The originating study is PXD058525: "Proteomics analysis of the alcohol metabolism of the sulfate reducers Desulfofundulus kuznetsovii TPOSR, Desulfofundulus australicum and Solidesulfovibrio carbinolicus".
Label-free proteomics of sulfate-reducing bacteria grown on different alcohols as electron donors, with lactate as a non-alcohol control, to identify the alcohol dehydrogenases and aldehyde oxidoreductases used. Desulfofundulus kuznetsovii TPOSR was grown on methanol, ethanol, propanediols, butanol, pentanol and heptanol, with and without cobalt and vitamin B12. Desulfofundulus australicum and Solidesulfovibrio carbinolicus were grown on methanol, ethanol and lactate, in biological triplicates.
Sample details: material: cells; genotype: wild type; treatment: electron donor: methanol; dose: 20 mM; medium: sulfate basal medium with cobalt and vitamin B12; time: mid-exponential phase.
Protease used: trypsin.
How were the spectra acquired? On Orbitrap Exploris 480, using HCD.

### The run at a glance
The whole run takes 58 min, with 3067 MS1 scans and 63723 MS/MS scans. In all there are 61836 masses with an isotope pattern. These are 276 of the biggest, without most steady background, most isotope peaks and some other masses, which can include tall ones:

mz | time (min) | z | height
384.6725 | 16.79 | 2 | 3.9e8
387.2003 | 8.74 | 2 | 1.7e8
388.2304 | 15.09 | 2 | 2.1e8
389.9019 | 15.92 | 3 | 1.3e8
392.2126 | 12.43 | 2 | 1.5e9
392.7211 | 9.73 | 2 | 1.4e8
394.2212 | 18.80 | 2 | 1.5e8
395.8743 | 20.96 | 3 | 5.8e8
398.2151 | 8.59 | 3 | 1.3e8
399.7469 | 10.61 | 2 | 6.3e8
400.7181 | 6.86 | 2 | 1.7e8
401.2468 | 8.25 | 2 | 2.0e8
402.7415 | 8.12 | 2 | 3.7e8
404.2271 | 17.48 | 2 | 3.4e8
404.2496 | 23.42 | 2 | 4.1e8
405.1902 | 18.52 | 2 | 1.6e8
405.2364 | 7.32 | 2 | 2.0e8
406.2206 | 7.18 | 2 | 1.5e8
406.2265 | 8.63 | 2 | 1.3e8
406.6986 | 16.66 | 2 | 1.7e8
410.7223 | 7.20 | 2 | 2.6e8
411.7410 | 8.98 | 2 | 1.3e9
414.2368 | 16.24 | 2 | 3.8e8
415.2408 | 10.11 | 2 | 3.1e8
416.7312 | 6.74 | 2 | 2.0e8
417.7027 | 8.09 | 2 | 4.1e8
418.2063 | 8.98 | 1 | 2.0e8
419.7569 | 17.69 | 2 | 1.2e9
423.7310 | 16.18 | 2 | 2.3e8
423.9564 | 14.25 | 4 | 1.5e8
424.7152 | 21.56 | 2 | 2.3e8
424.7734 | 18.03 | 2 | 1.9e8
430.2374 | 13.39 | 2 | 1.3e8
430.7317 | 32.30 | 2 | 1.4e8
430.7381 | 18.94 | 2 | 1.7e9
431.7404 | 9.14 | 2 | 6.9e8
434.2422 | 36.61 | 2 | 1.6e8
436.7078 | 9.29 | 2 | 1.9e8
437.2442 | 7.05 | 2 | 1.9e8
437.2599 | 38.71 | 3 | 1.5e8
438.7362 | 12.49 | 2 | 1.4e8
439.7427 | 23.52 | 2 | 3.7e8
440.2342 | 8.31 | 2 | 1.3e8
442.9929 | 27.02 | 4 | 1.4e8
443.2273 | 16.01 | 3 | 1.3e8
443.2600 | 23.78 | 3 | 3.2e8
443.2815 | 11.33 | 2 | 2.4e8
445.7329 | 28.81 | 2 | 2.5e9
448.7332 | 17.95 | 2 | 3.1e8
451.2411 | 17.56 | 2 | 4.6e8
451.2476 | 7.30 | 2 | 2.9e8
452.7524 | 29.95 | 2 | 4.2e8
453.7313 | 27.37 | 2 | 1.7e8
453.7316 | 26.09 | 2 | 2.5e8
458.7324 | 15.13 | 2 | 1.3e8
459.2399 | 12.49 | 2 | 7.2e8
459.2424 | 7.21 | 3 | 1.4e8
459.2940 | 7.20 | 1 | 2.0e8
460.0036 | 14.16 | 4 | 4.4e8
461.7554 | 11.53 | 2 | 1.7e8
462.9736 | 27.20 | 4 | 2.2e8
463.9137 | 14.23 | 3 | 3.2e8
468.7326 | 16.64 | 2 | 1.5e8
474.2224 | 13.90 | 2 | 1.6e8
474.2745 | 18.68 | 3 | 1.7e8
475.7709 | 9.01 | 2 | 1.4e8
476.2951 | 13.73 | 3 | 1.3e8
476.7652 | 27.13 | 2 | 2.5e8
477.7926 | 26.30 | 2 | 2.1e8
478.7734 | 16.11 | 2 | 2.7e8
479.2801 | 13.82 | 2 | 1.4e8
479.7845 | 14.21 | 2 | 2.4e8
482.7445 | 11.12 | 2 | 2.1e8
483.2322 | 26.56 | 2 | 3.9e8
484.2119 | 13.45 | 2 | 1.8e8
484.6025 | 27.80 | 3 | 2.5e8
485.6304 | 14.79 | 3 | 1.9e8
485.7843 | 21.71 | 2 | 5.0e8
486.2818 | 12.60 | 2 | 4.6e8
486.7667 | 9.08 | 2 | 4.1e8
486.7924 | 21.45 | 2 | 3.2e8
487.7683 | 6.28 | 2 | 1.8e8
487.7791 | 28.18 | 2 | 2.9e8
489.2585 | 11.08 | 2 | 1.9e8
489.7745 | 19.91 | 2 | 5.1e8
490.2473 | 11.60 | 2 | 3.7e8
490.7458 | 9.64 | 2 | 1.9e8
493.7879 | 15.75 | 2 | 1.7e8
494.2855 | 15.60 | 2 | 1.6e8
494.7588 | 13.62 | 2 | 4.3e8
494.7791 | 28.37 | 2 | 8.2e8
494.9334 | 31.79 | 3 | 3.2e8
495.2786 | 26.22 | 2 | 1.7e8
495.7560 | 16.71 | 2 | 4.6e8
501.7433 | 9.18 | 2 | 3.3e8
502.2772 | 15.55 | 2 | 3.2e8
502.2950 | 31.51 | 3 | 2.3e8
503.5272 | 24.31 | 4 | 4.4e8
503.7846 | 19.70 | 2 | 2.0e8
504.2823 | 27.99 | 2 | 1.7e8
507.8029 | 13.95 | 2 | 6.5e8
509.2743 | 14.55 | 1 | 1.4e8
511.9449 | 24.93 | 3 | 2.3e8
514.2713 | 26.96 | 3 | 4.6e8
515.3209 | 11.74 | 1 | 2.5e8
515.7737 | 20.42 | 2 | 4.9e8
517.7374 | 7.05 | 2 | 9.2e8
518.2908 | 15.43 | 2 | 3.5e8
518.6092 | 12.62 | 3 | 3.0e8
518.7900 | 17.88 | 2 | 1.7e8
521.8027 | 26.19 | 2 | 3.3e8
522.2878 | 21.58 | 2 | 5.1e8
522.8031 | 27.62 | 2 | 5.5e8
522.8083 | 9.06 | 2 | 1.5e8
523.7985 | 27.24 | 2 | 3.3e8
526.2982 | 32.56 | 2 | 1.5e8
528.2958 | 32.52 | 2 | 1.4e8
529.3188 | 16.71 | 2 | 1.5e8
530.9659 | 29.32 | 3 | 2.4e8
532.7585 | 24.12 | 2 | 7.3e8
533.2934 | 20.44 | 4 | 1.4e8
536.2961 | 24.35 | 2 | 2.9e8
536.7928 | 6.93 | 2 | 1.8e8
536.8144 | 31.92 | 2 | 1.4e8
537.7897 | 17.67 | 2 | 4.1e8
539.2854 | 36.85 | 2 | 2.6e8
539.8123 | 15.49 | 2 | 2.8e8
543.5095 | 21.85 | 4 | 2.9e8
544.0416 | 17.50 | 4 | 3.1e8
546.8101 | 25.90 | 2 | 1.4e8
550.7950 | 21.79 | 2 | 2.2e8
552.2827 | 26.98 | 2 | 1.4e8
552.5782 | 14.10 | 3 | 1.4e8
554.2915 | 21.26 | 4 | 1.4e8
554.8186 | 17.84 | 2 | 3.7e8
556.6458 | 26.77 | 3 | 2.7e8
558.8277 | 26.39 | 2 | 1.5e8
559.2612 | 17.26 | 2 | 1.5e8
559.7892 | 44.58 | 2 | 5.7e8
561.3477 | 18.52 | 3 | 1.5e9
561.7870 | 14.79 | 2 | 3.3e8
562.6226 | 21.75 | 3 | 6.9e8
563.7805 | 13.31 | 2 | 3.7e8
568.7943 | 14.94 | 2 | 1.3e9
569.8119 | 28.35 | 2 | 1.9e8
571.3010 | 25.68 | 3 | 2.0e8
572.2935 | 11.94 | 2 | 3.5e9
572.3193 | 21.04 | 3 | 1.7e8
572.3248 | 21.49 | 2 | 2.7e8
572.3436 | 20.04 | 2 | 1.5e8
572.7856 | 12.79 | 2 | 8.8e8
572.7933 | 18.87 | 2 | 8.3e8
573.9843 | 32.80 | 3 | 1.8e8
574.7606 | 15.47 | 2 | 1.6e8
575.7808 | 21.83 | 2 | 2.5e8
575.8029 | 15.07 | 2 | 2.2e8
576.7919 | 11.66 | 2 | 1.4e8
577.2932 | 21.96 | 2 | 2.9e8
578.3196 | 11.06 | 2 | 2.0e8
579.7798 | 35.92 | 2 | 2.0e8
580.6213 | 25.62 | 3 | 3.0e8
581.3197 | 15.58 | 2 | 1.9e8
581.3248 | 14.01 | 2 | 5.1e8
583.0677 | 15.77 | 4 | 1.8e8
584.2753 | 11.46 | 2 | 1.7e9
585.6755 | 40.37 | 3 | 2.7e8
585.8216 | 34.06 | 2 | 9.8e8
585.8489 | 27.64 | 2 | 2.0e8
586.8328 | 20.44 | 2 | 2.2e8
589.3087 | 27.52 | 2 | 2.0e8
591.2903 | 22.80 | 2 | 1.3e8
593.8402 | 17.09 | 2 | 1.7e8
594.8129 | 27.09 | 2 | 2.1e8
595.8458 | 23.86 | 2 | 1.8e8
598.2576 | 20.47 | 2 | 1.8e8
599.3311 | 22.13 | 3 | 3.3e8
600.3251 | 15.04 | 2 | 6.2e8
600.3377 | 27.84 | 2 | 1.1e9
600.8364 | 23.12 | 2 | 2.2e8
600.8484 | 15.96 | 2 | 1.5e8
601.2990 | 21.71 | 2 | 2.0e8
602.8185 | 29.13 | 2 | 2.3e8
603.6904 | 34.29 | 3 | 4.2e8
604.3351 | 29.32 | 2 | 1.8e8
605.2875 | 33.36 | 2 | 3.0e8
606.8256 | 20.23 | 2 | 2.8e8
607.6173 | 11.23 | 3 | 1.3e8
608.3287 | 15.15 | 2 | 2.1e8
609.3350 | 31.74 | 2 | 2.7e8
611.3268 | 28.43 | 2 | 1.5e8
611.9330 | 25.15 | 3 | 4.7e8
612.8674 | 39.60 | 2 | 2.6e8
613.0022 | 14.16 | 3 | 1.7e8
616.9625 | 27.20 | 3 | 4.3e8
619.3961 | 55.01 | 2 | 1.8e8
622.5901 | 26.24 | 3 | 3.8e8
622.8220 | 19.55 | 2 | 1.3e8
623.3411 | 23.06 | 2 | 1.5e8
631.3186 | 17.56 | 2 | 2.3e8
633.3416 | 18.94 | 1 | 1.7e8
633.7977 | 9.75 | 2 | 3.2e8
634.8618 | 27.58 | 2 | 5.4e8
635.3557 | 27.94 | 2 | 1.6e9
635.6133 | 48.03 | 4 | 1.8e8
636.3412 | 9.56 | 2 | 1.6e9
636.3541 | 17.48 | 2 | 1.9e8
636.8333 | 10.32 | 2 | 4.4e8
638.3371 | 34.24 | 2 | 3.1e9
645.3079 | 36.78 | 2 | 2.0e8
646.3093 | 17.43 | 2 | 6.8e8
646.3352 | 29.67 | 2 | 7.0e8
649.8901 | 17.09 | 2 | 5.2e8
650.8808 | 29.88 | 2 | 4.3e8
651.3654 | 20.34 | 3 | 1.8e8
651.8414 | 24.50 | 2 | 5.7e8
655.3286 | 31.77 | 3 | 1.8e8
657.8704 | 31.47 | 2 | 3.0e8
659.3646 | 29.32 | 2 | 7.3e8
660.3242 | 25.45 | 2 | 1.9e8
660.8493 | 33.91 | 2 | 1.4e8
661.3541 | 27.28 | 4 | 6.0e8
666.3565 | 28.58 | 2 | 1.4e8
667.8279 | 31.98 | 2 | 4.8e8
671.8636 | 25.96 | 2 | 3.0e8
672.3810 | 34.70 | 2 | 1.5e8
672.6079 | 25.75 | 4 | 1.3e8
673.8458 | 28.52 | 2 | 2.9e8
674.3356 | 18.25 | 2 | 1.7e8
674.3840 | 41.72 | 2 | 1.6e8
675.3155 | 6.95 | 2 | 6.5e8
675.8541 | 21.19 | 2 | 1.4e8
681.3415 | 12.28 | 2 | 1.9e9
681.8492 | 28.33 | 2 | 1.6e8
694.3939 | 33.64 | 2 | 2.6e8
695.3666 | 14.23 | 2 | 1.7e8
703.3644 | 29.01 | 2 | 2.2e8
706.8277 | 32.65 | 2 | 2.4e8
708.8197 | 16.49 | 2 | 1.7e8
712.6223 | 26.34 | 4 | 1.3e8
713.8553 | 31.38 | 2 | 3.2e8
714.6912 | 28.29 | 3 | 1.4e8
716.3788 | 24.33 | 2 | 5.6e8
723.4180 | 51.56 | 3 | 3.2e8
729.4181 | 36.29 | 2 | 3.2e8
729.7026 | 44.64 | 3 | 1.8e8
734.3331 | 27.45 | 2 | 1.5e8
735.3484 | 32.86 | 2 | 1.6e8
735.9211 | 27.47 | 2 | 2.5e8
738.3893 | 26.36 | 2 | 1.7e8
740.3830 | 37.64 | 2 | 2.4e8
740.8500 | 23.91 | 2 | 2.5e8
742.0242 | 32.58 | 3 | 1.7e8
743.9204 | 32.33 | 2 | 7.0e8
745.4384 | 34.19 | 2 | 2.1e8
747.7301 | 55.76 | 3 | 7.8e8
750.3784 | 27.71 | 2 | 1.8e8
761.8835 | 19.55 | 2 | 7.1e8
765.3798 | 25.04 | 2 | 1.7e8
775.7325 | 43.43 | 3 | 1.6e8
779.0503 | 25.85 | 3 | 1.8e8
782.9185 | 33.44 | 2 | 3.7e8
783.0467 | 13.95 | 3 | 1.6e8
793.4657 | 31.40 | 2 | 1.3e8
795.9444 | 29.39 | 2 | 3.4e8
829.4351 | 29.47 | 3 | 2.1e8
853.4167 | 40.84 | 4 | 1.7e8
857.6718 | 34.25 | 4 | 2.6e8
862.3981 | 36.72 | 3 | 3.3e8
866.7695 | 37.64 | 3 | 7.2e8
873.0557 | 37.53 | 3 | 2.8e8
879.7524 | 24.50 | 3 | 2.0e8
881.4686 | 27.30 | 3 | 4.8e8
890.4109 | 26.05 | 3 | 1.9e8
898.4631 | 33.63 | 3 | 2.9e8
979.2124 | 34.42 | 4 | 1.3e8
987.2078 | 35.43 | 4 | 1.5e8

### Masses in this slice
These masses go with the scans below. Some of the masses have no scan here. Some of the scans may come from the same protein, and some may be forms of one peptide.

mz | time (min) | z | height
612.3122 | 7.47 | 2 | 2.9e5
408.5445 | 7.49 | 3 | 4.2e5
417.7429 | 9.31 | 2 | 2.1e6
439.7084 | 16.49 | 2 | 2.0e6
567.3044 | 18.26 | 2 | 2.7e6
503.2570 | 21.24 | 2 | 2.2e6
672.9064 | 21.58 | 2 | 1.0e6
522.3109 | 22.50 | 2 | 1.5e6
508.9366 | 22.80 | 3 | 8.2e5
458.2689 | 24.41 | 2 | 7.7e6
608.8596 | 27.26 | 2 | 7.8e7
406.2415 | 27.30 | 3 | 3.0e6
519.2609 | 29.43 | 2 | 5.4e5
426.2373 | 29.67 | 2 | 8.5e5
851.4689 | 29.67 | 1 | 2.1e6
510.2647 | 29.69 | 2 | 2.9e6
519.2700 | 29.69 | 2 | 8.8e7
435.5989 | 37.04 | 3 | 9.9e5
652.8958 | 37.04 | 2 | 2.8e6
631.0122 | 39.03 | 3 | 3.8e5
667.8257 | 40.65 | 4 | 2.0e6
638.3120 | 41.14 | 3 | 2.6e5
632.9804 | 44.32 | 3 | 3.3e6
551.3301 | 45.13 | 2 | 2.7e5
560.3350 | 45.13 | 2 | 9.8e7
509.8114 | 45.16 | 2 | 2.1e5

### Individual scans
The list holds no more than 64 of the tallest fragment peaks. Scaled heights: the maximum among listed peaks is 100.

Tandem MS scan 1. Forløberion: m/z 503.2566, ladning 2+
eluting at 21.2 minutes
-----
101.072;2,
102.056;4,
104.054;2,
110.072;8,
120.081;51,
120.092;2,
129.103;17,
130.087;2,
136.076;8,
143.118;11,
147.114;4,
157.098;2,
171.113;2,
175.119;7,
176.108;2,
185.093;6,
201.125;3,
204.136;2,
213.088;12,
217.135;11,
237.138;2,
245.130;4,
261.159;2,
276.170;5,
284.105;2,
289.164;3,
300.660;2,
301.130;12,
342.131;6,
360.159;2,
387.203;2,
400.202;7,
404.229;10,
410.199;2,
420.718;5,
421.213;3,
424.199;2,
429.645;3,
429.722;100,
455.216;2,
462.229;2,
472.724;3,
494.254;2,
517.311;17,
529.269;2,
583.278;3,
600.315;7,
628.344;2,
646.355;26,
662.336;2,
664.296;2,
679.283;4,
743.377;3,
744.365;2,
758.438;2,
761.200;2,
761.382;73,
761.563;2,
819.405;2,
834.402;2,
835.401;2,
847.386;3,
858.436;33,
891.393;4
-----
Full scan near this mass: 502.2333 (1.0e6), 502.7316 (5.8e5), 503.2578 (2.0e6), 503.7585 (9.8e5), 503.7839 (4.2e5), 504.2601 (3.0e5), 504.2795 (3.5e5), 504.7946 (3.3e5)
Leading candidate: FPDELQTR
Estimated confidence: confident, 99%
Ions assigned: immonium Q = 101.07, immonium E = 102.06, immonium F = 120.08, y1 = 175.12, PD-28 internal = 185.09, PD internal = 213.09, a2 = 217.14, b2 = 245.13, y2 = 276.17, PDE internal = 342.13, b3 = 360.16, y3-17 = 387.20, y3 = 404.23, y7-18(2+) = 420.72, y7-17(2+) = 421.21, y7(2+) = 429.72, PDEL internal = 455.22, precursor-18(2+) = 494.25, y4 = 517.31, PDELQ internal = 583.28, y5-18 = 628.34, y5 = 646.36, y6-18 = 743.38, y6-17 = 744.37, y6 = 761.38, y7 = 858.44

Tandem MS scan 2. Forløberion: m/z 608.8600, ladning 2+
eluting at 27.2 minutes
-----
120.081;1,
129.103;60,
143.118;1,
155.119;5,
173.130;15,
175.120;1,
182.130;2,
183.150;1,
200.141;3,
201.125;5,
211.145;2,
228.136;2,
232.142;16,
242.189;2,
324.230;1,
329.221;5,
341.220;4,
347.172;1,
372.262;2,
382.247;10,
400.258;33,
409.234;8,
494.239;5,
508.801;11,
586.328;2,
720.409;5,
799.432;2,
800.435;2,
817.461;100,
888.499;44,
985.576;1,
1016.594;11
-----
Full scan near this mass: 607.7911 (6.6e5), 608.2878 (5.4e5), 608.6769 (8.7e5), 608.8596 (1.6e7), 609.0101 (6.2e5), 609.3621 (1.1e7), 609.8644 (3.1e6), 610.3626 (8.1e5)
Leading candidate: SLKAPLIFDGR
Estimated confidence: confident, 99%
Ions assigned: immonium F = 120.08, a2 = 173.13, y1 = 175.12, PL-28 internal = 183.15, KA internal = 200.14, b2 = 201.13, PL internal = 211.15, y2 = 232.14, LK internal = 242.19, PLI internal = 324.23, b3 = 329.22, y3 = 347.17, a4 = 372.26, b4-18 = 382.25, b4 = 400.26, y7(2+) = 409.23, y4 = 494.24, y9(2+) = 508.80, PLIFD internal = 586.33, y6 = 720.41, y7-17 = 800.44, y7 = 817.46, y8 = 888.50, b9 = 985.58, y9 = 1016.59

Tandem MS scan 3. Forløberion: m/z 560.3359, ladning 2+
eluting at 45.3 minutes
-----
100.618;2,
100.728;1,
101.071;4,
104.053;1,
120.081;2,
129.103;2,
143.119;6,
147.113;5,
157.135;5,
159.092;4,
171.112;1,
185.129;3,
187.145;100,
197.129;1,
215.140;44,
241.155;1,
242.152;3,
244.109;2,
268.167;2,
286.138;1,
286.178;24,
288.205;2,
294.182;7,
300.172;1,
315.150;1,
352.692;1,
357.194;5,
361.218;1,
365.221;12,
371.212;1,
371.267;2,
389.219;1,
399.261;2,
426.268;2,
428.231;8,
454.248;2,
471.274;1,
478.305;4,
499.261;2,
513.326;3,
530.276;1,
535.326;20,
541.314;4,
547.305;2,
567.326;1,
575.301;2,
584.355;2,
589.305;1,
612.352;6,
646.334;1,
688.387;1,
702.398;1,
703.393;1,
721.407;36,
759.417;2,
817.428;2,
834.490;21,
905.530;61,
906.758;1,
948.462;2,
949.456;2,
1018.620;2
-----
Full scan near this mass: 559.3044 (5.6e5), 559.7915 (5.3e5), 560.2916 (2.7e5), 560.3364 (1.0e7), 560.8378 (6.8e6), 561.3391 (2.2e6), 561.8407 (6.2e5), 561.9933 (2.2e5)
Leading candidate: TLALWGLAFK
Estimated confidence: confident, 99%
Ions assigned: immonium F = 120.08, y1-18 = 129.10, GL-28 internal = 143.12, y1 = 147.11, LA-28 internal = 157.14, immonium W = 159.09, GL internal = 171.11, LA internal = 185.13, a2 = 187.15, b2-18 = 197.13, b2 = 215.14, GLA internal = 242.15, WG internal = 244.11, y5(2+) = 268.17, b3 = 286.18, y2 = 294.18, LW internal = 300.17, y6-17(2+) = 352.69, LWG internal = 357.19, y3 = 365.22, ALW internal = 371.21, a4 = 371.27, GLAF internal = 389.22, b4 = 399.26, ALWG internal = 428.23, y4 = 478.31, y5 = 535.33, y6 = 721.41, y7 = 834.49, y8 = 905.53, y9 = 1018.62

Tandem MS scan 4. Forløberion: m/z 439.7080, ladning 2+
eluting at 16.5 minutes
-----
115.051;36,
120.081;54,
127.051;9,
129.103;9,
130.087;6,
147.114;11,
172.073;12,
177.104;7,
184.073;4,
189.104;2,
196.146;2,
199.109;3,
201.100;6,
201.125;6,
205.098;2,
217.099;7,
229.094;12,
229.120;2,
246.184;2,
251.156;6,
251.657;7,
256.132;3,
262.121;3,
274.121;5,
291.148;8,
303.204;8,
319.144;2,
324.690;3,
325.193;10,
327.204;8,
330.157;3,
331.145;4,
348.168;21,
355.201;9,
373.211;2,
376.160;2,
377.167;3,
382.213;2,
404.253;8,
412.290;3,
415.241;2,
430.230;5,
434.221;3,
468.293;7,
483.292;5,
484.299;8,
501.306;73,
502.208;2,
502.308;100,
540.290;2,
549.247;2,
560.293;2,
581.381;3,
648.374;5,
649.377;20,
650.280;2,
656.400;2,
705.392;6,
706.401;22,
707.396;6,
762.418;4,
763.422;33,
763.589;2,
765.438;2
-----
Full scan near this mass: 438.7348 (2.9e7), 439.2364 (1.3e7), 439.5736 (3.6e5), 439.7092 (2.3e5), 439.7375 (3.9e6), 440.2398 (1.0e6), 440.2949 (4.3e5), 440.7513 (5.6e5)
Leading candidate: DLTDAGMR
Estimated confidence: doubtful, 30%
Ions assigned: a2 = 201.13, b2 = 229.12, y4 = 434.22, y5 = 549.25, y6 = 650.28
Probably mixed in: GGGGFPTGVK (2+), giving b2 = 115.05, y1 = 147.11, b3 = 172.07, b4 = 229.09, y3 = 303.20, b5 = 376.16, y4 = 404.25, y5 = 501.31, y6 = 648.37, y7 = 705.39, y8 = 762.42

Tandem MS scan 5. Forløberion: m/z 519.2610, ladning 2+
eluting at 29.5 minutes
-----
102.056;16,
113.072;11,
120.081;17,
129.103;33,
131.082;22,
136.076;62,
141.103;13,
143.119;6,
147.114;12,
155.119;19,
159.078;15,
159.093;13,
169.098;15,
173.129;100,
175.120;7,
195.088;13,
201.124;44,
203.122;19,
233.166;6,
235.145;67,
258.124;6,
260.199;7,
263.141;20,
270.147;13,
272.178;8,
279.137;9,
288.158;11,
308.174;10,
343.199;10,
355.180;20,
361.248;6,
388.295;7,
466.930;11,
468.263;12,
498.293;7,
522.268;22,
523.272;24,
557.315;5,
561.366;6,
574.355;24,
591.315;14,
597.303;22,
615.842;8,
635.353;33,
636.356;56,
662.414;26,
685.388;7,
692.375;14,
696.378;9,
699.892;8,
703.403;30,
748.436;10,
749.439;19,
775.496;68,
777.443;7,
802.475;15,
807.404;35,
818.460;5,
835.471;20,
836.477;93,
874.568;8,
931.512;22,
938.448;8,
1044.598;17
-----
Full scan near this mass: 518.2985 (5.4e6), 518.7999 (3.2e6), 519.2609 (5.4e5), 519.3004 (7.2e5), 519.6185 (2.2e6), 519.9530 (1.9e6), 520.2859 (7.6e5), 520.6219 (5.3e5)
Leading candidate: VMDALEGFR
Estimated confidence: fairly confident, 90%
Ions assigned: immonium E = 102.06, immonium F = 120.08, y1 = 175.12, a2 = 203.12, y6 = 692.38, y7 = 807.40, y8 = 938.45
Probably mixed in: GTPAWLEVEGEKLK (3+), giving y1 = 147.11, b2 = 159.08, y2 = 260.20, y3 = 388.30, y5 = 574.36, y6 = 703.40, y8 = 931.51, y9 = 1044.60

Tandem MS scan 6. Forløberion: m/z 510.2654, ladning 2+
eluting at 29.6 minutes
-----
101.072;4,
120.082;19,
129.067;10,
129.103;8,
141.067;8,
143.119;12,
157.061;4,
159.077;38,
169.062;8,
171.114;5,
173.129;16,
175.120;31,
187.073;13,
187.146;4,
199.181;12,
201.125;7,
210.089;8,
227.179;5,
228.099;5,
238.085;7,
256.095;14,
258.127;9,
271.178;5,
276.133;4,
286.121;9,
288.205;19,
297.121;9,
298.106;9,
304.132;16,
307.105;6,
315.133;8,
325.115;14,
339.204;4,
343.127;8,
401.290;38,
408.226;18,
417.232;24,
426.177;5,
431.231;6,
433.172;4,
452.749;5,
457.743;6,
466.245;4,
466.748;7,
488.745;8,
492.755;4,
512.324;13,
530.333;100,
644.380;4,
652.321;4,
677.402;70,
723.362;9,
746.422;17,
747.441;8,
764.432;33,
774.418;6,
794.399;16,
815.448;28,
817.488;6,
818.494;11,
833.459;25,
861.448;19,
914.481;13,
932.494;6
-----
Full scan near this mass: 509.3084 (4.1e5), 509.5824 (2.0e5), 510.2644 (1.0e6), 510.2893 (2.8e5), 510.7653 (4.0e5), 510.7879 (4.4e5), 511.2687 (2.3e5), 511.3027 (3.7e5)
Leading candidate: DAS(-18.01)SFELIR
Estimated confidence: leaning, 70%
Other candidates: DASS(-18.01)FELIR, doubtful, 20%
Too few site-determining ions to place the modification firmly.
Ions assigned (top candidate): immonium F = 120.08, S(-18.01)S-28 internal = 129.07, AS(-18.01) internal = 141.07, S(-18.01)S internal = 157.06, a2 = 159.08, b2-18 = 169.06, y1 = 175.12, b2 = 187.07, LI-28 internal = 199.18, LI internal = 227.18, a3 = 228.10, b3-18 = 238.09, b3 = 256.10, y2-17 = 271.18, S(-18.01)SF-18 internal = 286.12, y2 = 288.21, S(-18.01)SF internal = 304.13, a4 = 315.13, b4-18 = 325.12, y5(2+) = 339.20, b4 = 343.13, y3 = 401.29, y7-18(2+) = 408.23, y7(2+) = 417.23, S(-18.01)SFE internal = 433.17, y8(2+) = 452.75, y4-18 = 512.32, y4 = 530.33, y5 = 677.40, y6-18 = 746.42, y6 = 764.43, y7-18 = 815.45, y7 = 833.46

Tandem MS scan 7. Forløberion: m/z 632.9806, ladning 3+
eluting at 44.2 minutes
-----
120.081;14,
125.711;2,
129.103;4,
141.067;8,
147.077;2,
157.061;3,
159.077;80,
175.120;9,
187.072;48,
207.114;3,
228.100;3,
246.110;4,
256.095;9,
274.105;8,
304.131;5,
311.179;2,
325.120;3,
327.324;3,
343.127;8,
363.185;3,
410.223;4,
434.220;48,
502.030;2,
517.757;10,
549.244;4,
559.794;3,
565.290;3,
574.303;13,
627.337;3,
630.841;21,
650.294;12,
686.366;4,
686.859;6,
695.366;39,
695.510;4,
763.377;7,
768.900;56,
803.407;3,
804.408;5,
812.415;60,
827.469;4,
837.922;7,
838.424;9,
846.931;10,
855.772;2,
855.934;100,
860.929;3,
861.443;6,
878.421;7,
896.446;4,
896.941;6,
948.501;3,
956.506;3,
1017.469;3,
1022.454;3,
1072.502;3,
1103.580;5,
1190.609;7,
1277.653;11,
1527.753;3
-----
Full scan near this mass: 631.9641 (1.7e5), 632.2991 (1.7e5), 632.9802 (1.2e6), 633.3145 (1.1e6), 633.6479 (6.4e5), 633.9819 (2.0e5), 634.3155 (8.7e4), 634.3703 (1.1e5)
Leading candidate: DASSFELIRDLTDAGMR
Estimated confidence: confident, 99%
Ions assigned: immonium F = 120.08, a2 = 159.08, y1 = 175.12, b2 = 187.07, a3 = 246.11, b3-18 = 256.10, b3 = 274.11, b4-18 = 343.13, y3 = 363.19, y4 = 434.22, y9(2+) = 517.76, y5 = 549.24, y10-18(2+) = 565.29, y10(2+) = 574.30, y11(2+) = 630.84, y6 = 650.29, y12-18(2+) = 686.37, y12-17(2+) = 686.86, y12(2+) = 695.37, y7 = 763.38, y13(2+) = 768.90, y14-18(2+) = 803.41, y14(2+) = 812.42, y15-18(2+) = 846.93, y15(2+) = 855.93, y8 = 878.42, y9-17 = 1017.47

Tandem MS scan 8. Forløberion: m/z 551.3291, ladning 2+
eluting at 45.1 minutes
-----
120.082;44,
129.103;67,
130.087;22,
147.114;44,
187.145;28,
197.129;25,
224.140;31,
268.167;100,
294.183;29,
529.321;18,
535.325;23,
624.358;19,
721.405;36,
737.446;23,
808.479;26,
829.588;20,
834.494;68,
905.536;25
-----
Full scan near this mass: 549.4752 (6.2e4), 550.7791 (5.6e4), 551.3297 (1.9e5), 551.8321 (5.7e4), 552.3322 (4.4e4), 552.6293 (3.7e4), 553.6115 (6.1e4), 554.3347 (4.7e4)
Against scan 3, the neutral mass is about 18.01 Da lighter. Shared peaks include that scan's y1, y2, y5, y6, y7 and y8. Moved by the same mass: that scan's b2 to 197.13, b3 to 268.17.
Leading candidate: T(-18.01)LALWGLAFK
Estimated confidence: fairly confident, 90%
Ions assigned: immonium F = 120.08, y1-18 = 129.10, y1-17 = 130.09, y1 = 147.11, b2 = 197.13, b3 = 268.17, y2 = 294.18, y5 = 535.33, b6 = 624.36, y6 = 721.41, b7 = 737.45, b8 = 808.48, y7 = 834.49, y8 = 905.54

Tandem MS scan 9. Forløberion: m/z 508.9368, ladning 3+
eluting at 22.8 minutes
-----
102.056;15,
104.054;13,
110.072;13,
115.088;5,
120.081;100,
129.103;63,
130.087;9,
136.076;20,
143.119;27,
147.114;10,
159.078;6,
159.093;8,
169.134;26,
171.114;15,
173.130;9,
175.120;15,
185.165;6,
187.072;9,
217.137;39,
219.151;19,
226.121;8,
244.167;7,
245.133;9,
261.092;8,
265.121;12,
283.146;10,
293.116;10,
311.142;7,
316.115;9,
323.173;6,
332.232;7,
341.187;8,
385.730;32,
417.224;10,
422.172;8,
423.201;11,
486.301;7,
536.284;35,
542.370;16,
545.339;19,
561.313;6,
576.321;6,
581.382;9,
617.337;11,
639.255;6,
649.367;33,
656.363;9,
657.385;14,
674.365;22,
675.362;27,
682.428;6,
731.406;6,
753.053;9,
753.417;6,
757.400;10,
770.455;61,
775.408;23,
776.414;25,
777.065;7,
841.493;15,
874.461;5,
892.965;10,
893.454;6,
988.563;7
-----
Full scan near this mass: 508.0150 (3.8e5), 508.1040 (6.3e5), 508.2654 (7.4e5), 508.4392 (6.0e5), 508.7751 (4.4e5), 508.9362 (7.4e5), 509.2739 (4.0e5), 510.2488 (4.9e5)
Leading candidate: IMEYFAPQGGVKGK
Estimated confidence: confident, 99%
Ions assigned: immonium E = 102.06, immonium M = 104.05, immonium F = 120.08, y1-18 = 129.10, y1-17 = 130.09, immonium Y = 136.08, y1 = 147.11, a2 = 217.14, b2 = 245.13, y3 = 332.23, y8(2+) = 385.73, y6 = 545.34, y11(2+) = 576.32, y8 = 770.46, y9 = 841.49, y10 = 988.56
Probably mixed in: HADVLLVTGTVNQR (3+), giving y1 = 175.12, y3 = 417.22, b4 = 423.20, b5 = 536.28, y5 = 617.34, b6 = 649.37, y6 = 674.37, y7 = 775.41

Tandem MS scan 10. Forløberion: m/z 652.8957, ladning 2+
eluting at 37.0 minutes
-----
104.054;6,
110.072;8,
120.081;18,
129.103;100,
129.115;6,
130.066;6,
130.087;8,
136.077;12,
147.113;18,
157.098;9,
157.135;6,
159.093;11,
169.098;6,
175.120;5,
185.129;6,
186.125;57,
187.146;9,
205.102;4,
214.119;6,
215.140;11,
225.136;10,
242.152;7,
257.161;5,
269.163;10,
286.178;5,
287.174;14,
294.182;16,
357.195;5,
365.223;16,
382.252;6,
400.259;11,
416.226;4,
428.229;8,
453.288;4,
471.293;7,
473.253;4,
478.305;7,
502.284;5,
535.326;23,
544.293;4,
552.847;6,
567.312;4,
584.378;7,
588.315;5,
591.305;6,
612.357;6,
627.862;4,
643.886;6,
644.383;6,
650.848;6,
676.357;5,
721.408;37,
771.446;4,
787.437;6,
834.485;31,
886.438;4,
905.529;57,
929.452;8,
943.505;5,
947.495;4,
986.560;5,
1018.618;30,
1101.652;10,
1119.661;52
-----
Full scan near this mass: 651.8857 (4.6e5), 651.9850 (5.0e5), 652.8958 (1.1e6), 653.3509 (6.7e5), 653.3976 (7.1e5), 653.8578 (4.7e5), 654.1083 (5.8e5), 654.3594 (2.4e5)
Relative to scan 3, the neutral mass is about 185.12 Da heavier. Shared peaks include that scan's y2, y3, y4, y5, y6, y7, y8 and y9. Moved by the same mass: that scan's b2 to 400.26 (b4 here), b3 to 471.29 (b5 here), b4 to 584.38 (b6 here).
Leading candidate: GKTLALWGLAFK
Estimated confidence: confident, 99%
Ions assigned: immonium F = 120.08, y1-18 = 129.10, y1-17 = 130.09, y1 = 147.11, LA-28 internal = 157.14, immonium W = 159.09, b2-17 = 169.10, LA internal = 185.13, b2 = 186.13, TL-28 internal = 187.15, TL internal = 215.14, GLA internal = 242.15, b3-18 = 269.16, TLA internal = 286.18, b3 = 287.17, y2 = 294.18, LWG internal = 357.20, y3 = 365.22, b4-18 = 382.25, b4 = 400.26, ALWG internal = 428.23, b5-18 = 453.29, b5 = 471.29, y4 = 478.31, y5 = 535.33, b6 = 584.38, precursor-18(2+) = 643.89, precursor-17(2+) = 644.38, y6 = 721.41, y7 = 834.49, y8 = 905.53, y9 = 1018.62, y10-18 = 1101.65, y10 = 1119.66

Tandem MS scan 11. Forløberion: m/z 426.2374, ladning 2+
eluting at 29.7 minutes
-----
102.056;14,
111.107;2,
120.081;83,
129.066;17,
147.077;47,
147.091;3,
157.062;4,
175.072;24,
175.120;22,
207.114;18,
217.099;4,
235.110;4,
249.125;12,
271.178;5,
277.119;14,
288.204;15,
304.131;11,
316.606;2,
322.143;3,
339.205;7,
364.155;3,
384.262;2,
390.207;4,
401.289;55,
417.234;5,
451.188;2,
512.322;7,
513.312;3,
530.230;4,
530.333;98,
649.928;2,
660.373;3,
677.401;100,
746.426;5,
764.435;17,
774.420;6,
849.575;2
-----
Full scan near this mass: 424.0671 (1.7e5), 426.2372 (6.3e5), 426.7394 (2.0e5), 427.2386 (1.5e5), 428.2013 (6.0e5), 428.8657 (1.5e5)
Leading candidate: SSFELIR
Estimated confidence: confident, 99%
Ions assigned: immonium E = 102.06, immonium F = 120.08, a2 = 147.08, b2-18 = 157.06, b2 = 175.07, y1 = 175.12, SF-28 internal = 207.11, SF-18 internal = 217.10, SF internal = 235.11, FE-28 internal = 249.13, y2-17 = 271.18, FE internal = 277.12, y2 = 288.20, b3-18 = 304.13, b3 = 322.14, y5(2+) = 339.21, SFE internal = 364.16, y3-17 = 384.26, FEL internal = 390.21, y3 = 401.29, precursor-18(2+) = 417.23, b4 = 451.19, y4-18 = 512.32, y4 = 530.33, y5-17 = 660.37, y5 = 677.40, y6-18 = 746.43, y6 = 764.44

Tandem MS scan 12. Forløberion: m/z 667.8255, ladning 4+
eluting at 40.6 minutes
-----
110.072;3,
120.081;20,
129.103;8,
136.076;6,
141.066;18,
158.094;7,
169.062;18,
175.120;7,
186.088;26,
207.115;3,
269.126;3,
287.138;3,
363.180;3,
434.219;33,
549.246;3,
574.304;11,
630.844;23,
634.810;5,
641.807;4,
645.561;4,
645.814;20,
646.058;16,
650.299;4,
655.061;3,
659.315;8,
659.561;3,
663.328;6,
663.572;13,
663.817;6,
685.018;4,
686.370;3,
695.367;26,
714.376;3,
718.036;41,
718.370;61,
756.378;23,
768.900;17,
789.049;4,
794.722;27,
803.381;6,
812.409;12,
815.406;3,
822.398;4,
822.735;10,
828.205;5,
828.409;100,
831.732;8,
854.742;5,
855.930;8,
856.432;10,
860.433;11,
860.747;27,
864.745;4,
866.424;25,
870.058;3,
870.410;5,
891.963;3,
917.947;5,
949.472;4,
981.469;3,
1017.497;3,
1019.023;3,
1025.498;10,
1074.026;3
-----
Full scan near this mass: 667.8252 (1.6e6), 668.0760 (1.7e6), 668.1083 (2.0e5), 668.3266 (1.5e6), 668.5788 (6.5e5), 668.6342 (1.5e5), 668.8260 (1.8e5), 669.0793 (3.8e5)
Relative to scan 7, this peptide measures about 771.35 Da heavier. Shared peaks include scan 7's y5, y6, y10(2+), y11(2+), y12(2+), y13(2+), y14(2+) and y15(2+).
Leading candidate: ANTDDVRDASSFELIRDLTDAGMR
Estimated confidence: confident, 99%
Ions assigned: immonium F = 120.08, a2 = 158.09, b2-17 = 169.06, y1 = 175.12, b2 = 186.09, b3-18 = 269.13, b3 = 287.14, y3 = 363.18, y4 = 434.22, y5 = 549.25, y10(2+) = 574.30, y11(2+) = 630.84, y6 = 650.30, precursor-18(4+) = 663.33, precursor-17(4+) = 663.57, precursor-17(4+) iso1 = 663.82, y18(3+) = 685.02, y12-18(2+) = 686.37, y12(2+) = 695.37, y19(3+) = 718.04, y19(3+) iso1 = 718.37, y20(3+) = 756.38, y13(2+) = 768.90, y21(3+) = 794.72, y14(2+) = 812.41, y22(3+) = 828.41, y15(2+) = 855.93, y15(2+) iso1 = 856.43, y23(3+) = 866.42, y9-17 = 1017.50

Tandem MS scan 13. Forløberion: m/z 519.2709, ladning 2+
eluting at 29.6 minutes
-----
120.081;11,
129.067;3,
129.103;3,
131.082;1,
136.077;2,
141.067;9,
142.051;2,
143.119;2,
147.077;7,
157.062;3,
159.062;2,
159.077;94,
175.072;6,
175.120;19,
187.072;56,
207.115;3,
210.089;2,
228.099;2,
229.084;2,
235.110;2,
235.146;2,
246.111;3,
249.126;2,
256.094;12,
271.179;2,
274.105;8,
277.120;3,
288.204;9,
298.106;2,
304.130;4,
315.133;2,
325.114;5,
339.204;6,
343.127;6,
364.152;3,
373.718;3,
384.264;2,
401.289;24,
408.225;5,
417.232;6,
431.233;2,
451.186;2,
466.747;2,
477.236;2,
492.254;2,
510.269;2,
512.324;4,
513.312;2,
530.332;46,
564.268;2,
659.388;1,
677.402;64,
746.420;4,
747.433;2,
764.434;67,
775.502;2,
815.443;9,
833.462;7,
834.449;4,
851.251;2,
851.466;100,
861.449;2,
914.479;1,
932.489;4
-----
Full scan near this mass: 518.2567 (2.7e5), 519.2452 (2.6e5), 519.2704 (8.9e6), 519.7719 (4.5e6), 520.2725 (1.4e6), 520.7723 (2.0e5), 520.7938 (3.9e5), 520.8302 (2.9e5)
Compared with scan 11, the neutral mass is about 186.07 Da heavier. The two peak together, so the shorter may have broken off the longer in the ion source. The peaks in common include that scan's y1, y2, y3, y4, y5, y5(2+) and y6.
Leading candidate: DASSFELIR
Estimated confidence: confident, 99%
Ions assigned: immonium F = 120.08, SS-28 internal = 147.08, SS-18 internal = 157.06, a2 = 159.08, SS internal = 175.07, y1 = 175.12, b2 = 187.07, SF-28 internal = 207.12, SF internal = 235.11, a3 = 246.11, FE-28 internal = 249.13, b3-18 = 256.09, y2-17 = 271.18, b3 = 274.11, FE internal = 277.12, y2 = 288.20, y5(2+) = 339.20, b4-18 = 343.13, SFE internal = 364.15, y6-18(2+) = 373.72, y3-17 = 384.26, y3 = 401.29, y7-18(2+) = 417.23, SSFE internal = 451.19, SFEL internal = 477.24, precursor-18(2+) = 510.27, y4-18 = 512.32, y4 = 530.33, y5-18 = 659.39, y5 = 677.40, y6-18 = 746.42, y6 = 764.43, y7-18 = 833.46, y7 = 851.47

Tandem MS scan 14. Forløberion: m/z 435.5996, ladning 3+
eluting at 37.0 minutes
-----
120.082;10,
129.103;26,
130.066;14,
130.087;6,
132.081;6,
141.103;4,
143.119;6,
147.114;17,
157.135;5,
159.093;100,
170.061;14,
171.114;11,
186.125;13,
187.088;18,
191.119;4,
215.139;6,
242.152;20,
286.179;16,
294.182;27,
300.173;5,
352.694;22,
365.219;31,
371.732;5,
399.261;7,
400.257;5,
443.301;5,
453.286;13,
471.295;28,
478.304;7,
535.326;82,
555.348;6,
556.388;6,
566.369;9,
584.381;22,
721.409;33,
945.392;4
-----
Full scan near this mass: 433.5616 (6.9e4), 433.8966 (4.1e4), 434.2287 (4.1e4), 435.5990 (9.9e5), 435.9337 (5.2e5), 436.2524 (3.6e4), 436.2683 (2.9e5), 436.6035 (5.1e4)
The same neutral mass as scan 10, at another charge and at about the same time. The peaks in common include that scan's b5, b6, y1, y2, y3, y4, y5 and y6.
Leading candidate: GKTLALWGLAFK
Estimated confidence: confident, 99%
Ions assigned: immonium F = 120.08, y1-18 = 129.10, y1-17 = 130.09, GL-28 internal = 143.12, y1 = 147.11, immonium W = 159.09, GL internal = 171.11, b2 = 186.13, TL internal = 215.14, GLA internal = 242.15, TLA internal = 286.18, y2 = 294.18, LW internal = 300.17, y6-17(2+) = 352.69, y3 = 365.22, TLAL internal = 399.26, b4 = 400.26, a5 = 443.30, b5-18 = 453.29, b5 = 471.30, y4 = 478.30, y5 = 535.33, a6 = 556.39, b6-18 = 566.37, b6 = 584.38, y6 = 721.41

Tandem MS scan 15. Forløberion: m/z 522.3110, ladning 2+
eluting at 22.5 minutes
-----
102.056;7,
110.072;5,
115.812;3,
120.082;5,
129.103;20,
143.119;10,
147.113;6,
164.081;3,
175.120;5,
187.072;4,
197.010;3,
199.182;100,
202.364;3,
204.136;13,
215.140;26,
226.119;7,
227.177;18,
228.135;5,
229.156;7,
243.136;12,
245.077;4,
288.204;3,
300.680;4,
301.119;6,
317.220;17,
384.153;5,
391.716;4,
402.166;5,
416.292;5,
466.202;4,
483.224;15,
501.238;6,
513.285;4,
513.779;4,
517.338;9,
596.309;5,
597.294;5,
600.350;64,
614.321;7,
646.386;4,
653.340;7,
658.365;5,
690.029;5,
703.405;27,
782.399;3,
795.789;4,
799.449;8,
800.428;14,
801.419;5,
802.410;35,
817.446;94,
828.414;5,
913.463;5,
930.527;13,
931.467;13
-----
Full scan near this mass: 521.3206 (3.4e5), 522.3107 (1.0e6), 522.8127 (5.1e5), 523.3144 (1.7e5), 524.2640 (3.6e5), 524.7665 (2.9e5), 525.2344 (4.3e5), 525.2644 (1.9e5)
Leading candidate: LINGETVLGK
Estimated confidence: confident, 99%
Ions assigned: immonium E = 102.06, y1-18 = 129.10, y1 = 147.11, GE internal = 187.07, a2 = 199.18, y2 = 204.14, b2 = 227.18, IN internal = 228.14, y3 = 317.22, NGET internal = 402.17, y4 = 416.29, y5 = 517.34, y6 = 646.39, y7 = 703.41, y8-17 = 800.43, y8 = 817.45, y9 = 930.53

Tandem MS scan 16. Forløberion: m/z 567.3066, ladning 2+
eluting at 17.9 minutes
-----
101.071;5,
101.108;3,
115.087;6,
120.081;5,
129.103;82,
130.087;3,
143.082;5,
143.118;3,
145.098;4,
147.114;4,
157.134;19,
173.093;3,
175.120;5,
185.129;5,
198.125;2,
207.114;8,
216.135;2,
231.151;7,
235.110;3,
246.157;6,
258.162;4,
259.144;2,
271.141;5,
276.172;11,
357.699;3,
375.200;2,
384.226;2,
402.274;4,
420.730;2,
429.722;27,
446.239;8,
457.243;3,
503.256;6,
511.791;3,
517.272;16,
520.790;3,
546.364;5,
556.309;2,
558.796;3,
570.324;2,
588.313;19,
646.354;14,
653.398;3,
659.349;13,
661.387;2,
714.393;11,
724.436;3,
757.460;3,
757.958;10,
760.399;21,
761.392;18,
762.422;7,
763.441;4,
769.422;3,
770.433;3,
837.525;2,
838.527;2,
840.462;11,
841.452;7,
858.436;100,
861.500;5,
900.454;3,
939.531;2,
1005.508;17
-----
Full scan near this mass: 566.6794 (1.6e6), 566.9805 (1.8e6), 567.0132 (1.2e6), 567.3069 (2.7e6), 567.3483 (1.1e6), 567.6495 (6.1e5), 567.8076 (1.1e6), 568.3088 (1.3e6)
Compared with scan 1, the neutral mass is about 128.10 Da heavier. The peaks in common include that scan's y1, y5 and y6.
Leading candidate: KFPDELQTR
Estimated confidence: confident, 99%
Ions assigned: immonium Q = 101.07, a1 = 101.11, immonium F = 120.08, y1 = 175.12, b2-18 = 258.16, b2-17 = 259.14, b2 = 276.17, b7(2+) = 429.72, y8(2+) = 503.26, precursor-17(2+) = 558.80, y5 = 646.35, y6 = 761.39, b7 = 858.44, y8 = 1005.51
Probably mixed in: AAQIKEQAVTAAAAEAR (3+), giving b2 = 143.08, y2 = 246.16, b3 = 271.14, y3 = 375.20, b4 = 384.23, y4 = 446.24, y5 = 517.27, y6 = 588.31, y7 = 659.35, y8 = 760.40, b7 = 769.42, b8 = 840.46, b9 = 939.53

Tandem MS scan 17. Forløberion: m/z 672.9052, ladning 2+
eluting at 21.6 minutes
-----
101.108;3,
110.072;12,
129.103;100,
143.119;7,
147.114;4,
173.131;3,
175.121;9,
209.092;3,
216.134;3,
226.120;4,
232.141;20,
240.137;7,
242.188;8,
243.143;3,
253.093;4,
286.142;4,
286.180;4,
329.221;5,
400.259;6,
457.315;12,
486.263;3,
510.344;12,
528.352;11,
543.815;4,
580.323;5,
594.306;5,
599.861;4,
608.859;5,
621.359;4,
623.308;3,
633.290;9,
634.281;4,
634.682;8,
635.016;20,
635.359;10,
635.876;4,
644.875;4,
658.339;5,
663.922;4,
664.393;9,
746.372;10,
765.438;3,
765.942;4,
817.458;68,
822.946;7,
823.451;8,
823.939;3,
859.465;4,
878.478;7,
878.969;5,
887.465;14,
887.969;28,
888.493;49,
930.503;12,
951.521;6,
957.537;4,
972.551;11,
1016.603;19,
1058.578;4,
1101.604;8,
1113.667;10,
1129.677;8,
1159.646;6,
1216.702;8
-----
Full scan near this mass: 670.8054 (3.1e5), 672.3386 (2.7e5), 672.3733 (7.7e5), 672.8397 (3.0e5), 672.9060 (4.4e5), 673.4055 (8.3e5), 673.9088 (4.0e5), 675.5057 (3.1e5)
Compared with scan 2, the neutral mass is about 128.09 Da heavier. Recurring here: that scan's y1, y2, y7, y8 and y9. Moved by the same mass: that scan's b2 to 329.22 (b3 here), b3 to 457.32 (b4 here), b4 to 528.35 (b5 here), b9 to 1113.67 (b10 here).
Leading candidate: KSLKAPLIFDGR
Estimated confidence: confident, 99%
Ions assigned: a1 = 101.11, y1 = 175.12, b2 = 216.13, y2 = 232.14, b3 = 329.22, SLKA internal = 400.26, b4 = 457.32, b5-18 = 510.34, b5 = 528.35, y11-18(2+) = 599.86, y11(2+) = 608.86, precursor-17(2+) = 664.39, y7 = 817.46, y8 = 888.49, y9 = 1016.60, b10 = 1113.67, y10 = 1129.68, y11 = 1216.70

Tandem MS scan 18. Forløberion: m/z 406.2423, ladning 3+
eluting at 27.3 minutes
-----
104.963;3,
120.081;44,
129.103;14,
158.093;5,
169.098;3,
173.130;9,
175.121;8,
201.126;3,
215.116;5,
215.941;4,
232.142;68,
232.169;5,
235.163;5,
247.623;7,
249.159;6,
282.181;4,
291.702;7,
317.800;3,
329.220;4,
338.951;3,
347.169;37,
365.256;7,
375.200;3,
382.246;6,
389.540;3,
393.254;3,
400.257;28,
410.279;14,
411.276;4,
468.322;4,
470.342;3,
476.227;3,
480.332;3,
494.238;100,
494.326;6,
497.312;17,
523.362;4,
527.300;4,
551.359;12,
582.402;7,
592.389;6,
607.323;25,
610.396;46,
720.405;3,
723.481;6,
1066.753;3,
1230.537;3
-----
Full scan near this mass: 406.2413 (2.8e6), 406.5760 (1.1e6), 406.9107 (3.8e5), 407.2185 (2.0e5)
Same neutral mass as scan 2, at another charge and at about the same time. Shared peaks include scan 2's b2, b3, b4, y1, y2, y3, y4 and y6.
Leading candidate: SLKAPLIFDGR
Estimated confidence: confident, 99%
Ions assigned: immonium F = 120.08, y1-17 = 158.09, AP internal = 169.10, a2 = 173.13, y1 = 175.12, b2 = 201.13, y2-17 = 215.12, y2 = 232.14, y4(2+) = 247.62, b5(2+) = 249.16, APL internal = 282.18, b3 = 329.22, y3 = 347.17, b4-18 = 382.25, b4 = 400.26, LKAP internal = 410.28, y4-18 = 476.23, y4 = 494.24, b5 = 497.31, a6 = 582.40, b6-18 = 592.39, y5 = 607.32, b6 = 610.40, y6 = 720.41, b7 = 723.48

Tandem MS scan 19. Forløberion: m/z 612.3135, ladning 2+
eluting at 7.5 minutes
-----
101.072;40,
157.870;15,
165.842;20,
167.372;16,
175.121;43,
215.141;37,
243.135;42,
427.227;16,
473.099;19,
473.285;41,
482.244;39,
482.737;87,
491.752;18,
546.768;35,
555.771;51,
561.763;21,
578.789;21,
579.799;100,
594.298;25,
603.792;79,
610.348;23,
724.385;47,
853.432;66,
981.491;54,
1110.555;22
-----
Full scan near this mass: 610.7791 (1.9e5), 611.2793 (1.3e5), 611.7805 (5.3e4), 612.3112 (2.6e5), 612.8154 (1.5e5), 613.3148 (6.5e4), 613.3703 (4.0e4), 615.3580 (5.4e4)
Leading candidate: LEQENHQAVR
Estimated confidence: confident, 99%
Ions assigned: immonium Q = 101.07, y1 = 175.12, a2 = 215.14, b2 = 243.14, y4 = 473.29, y8-18(2+) = 482.24, y8-17(2+) = 482.74, y9-18(2+) = 546.77, y9(2+) = 555.77, y5 = 610.35, y6 = 724.39, y7 = 853.43, y8 = 981.49

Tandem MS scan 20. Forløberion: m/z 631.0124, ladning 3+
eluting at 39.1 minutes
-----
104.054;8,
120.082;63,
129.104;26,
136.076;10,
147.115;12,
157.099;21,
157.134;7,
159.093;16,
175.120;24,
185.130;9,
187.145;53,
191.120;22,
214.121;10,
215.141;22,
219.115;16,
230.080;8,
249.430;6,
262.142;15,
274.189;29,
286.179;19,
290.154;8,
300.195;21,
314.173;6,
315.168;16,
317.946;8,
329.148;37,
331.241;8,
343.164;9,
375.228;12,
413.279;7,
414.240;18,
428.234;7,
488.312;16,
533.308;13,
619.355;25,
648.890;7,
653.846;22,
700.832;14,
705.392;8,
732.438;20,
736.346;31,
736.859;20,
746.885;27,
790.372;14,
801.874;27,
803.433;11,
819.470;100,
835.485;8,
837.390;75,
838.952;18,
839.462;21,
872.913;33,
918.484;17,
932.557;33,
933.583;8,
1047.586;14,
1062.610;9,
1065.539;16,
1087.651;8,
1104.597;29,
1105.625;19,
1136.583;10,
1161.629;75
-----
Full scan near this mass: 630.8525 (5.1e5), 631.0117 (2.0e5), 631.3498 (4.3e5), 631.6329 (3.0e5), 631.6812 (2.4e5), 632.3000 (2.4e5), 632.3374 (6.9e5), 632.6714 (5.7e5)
Against scan 3, this peptide measures about 771.36 Da heavier. Shared peaks include that scan's b2 and b3. Shifted by that mass, divided by the ion's charge: that scan's y1 to 918.48 (y8 here), y2 to 1065.54 (y9 here), y3 to 1136.58 (y10 here), y5(2+) to 653.85 (y12(2+) here).
Leading candidate: TLALWGLAFKANTDDVR
Estimated confidence: confident, 99%
Ions assigned: immonium F = 120.08, immonium W = 159.09, y1 = 175.12, a2 = 187.15, b2 = 215.14, y2 = 274.19, b3 = 286.18, ALWG internal = 428.23, y12(2+) = 653.85, y13(2+) = 746.89, y7 = 790.37, y14(2+) = 803.43, y15(2+) = 838.95, y8 = 918.48, y9 = 1065.54, y10 = 1136.58
Probably mixed in: VGGDISIMLLDK (2+), giving y1 = 147.12, b2 = 157.10, b3 = 214.12, y2 = 262.14, b4 = 329.15, y3 = 375.23, y4 = 488.31, y5 = 619.36, y6 = 732.44, y7 = 819.47, y8 = 932.56, y9 = 1047.59, y11 = 1161.63

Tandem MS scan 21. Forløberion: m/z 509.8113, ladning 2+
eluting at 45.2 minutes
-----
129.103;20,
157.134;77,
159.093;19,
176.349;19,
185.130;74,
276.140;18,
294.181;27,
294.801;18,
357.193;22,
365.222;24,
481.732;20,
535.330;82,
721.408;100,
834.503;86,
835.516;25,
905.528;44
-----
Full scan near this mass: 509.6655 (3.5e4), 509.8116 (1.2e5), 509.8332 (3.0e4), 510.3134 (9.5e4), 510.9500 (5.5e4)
Relative to scan 3, this peptide measures about 101.05 Da lighter. The peaks in common include that scan's y2, y3, y5, y6, y7 and y8. Shifted by that mass: scan 3's b3 to 185.13 (b2 here).
Leading candidate: LALWGLAFK
Estimated confidence: confident, 99%
Ions assigned: y1-18 = 129.10, a2 = 157.13, immonium W = 159.09, b2 = 185.13, y2 = 294.18, LWG internal = 357.19, y3 = 365.22, y5 = 535.33, y6 = 721.41, y7 = 834.50, y8 = 905.53

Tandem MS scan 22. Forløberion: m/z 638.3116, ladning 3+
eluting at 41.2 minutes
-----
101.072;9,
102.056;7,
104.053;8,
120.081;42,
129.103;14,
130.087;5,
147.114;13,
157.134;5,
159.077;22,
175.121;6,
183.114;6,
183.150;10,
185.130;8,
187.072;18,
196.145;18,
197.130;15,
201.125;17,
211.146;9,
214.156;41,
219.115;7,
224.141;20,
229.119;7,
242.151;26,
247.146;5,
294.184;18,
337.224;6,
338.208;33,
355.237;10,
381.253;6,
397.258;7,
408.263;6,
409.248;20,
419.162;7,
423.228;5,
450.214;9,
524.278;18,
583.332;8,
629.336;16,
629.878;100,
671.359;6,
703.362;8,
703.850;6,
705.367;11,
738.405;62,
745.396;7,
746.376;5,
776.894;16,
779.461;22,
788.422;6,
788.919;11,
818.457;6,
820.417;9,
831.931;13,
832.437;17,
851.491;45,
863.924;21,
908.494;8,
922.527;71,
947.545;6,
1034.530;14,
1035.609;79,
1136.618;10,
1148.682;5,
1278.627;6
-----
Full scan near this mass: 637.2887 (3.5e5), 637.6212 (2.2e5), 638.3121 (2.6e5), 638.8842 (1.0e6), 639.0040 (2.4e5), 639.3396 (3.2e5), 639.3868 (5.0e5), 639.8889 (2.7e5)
Relative to scan 7, the neutral mass is about 15.99 Da heavier. Shared peaks include that scan's b2 and y1. Shifted by that mass, divided by the ion's charge: that scan's y4 to 450.21, y12(2+) to 703.36, y13(2+) to 776.89, y14(2+) to 820.42, y15(2+) to 863.92.
Leading candidate: DASSFELIRDLTDAGM(+15.99)R
Estimated confidence: fairly confident, 90%
Ions assigned: immonium E = 102.06, immonium M = 104.05, immonium F = 120.08, a2 = 159.08, y1 = 175.12, b2 = 187.07, y4 = 450.21, y12-64(2+) = 671.36, y12(2+) = 703.36, y13(2+) = 776.89, y14(2+) = 820.42, y15-64(2+) = 831.93, y15-64(2+) iso1 = 832.44, y15(2+) = 863.92
Probably mixed in: QLLALTLTEFK (2+), giving y1 = 147.11, b2 = 242.15, y2 = 294.18, b3 = 355.24, y3 = 423.23, y6 = 738.41, y7 = 851.49, y8 = 922.53, y9 = 1035.61

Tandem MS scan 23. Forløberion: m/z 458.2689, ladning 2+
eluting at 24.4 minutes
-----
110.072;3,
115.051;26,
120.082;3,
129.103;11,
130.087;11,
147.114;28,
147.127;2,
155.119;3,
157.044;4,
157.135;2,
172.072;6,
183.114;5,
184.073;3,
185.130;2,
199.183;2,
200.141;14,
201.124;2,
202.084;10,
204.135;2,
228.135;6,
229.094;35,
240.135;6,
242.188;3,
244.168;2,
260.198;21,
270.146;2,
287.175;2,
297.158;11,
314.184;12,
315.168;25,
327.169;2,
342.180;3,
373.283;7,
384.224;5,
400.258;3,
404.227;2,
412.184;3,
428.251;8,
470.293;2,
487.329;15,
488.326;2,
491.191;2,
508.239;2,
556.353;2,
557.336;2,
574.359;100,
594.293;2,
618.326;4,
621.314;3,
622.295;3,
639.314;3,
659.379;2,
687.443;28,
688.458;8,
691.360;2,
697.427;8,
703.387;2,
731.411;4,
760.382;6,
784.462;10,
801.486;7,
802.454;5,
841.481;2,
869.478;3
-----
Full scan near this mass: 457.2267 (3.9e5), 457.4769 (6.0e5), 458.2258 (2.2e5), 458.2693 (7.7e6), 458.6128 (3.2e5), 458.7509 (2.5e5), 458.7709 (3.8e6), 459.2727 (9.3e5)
Leading candidate: GGNISNLLK
Estimated confidence: confident, 99%
Ions assigned: b2 = 115.05, y1-18 = 129.10, y1-17 = 130.09, y1 = 147.11, GN internal = 172.07, IS-18 internal = 183.11, SN-18 internal = 184.07, NI-28 internal = 200.14, IS internal = 201.12, SN internal = 202.08, NI internal = 228.14, b3 = 229.09, y2-18 = 242.19, y4(2+) = 244.17, y2 = 260.20, NIS-18 internal = 297.16, a4 = 314.18, NIS internal = 315.17, b4 = 342.18, y3 = 373.28, b5-17 = 412.18, ISNL internal = 428.25, y4 = 487.33, y5-18 = 556.35, y5-17 = 557.34, y5 = 574.36, b7-17 = 639.31, y6 = 687.44, y7-17 = 784.46, y7 = 801.49, y8-17 = 841.48

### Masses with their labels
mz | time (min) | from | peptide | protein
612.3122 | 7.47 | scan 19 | LEQENHQAVR | DUF2207 domain-containing protein (A0A4P6HK43)
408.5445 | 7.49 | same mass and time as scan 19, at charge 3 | LEQENHQAVR | DUF2207 domain-containing protein (A0A4P6HK43)
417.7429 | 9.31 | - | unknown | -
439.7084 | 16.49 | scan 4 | DLTDAGMR (only a guess) | UDP-glucose 6-dehydrogenase (A0A4P6I2H5), if the peptide is right
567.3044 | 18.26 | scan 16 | KFPDELQTR | Uncharacterized protein (A0A4P6HPG7)
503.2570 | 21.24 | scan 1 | FPDELQTR | Uncharacterized protein (A0A4P6HPG7)
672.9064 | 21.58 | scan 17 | KSLKAPLIFDGR | UDP-glucose 6-dehydrogenase (A0A4P6I2H5)
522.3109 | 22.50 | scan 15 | LINGETVLGK | Uncharacterized protein (A0A4P6HPG7)
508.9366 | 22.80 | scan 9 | IMEYFAPQGGVKGK | UDP-glucose 6-dehydrogenase (A0A4P6I2H5)
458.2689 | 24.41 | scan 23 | GGNISNLLK | Uncharacterized protein (A0A4P6HPG7)
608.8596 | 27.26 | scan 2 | SLKAPLIFDGR | UDP-glucose 6-dehydrogenase (A0A4P6I2H5)
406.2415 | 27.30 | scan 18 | SLKAPLIFDGR | UDP-glucose 6-dehydrogenase (A0A4P6I2H5)
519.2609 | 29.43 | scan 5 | VMDALEGFR | DUF2207 domain-containing protein (A0A4P6HK43)
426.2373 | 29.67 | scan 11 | SSFELIR | UDP-glucose 6-dehydrogenase (A0A4P6I2H5)
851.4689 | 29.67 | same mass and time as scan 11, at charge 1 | SSFELIR | UDP-glucose 6-dehydrogenase (A0A4P6I2H5)
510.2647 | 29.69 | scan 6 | DAS(-18.01)SFELIR (site uncertain) | UDP-glucose 6-dehydrogenase (A0A4P6I2H5)
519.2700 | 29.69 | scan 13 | DASSFELIR | UDP-glucose 6-dehydrogenase (A0A4P6I2H5)
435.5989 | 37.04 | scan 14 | GKTLALWGLAFK | UDP-glucose 6-dehydrogenase (A0A4P6I2H5)
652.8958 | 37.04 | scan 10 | GKTLALWGLAFK | UDP-glucose 6-dehydrogenase (A0A4P6I2H5)
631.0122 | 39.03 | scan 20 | TLALWGLAFKANTDDVR | UDP-glucose 6-dehydrogenase (A0A4P6I2H5)
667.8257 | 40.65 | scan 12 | ANTDDVRDASSFELIRDLTDAGMR | UDP-glucose 6-dehydrogenase (A0A4P6I2H5)
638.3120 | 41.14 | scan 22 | DASSFELIRDLTDAGM(+15.99)R | UDP-glucose 6-dehydrogenase (A0A4P6I2H5)
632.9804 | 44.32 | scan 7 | DASSFELIRDLTDAGMR | UDP-glucose 6-dehydrogenase (A0A4P6I2H5)
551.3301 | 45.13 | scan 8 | T(-18.01)LALWGLAFK | UDP-glucose 6-dehydrogenase (A0A4P6I2H5)
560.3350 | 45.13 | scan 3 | TLALWGLAFK | UDP-glucose 6-dehydrogenase (A0A4P6I2H5)
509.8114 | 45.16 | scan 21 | LALWGLAFK | UDP-glucose 6-dehydrogenase (A0A4P6I2H5)

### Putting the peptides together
- Scans 1, 15, 16 and 23: 4 peptides of Uncharacterized protein (C3Y92_12400, A0A4P6HPG7, Solidesulfovibrio carbinolicus). These scans cover residues 10-19, 72-80 and 106-114 of its 115 residues.
- Scans 2, 3, 6, 7, 8, 9, 10, 11, 12, 13, 14, 17, 18, 20, 21 and 22: 11 peptides of UDP-glucose 6-dehydrogenase (C3Y92_12650, A0A4P6I2H5, Solidesulfovibrio carbinolicus). These scans cover residues 306-353 and 410-421 of its 446 residues. Scan 4 may belong here too.
- Scans 5 and 19: 2 peptides of DUF2207 domain-containing protein (C3Y92_09780, A0A4P6HK43, Solidesulfovibrio carbinolicus). These scans cover residues 386-395 and 542-550 of its 667 residues.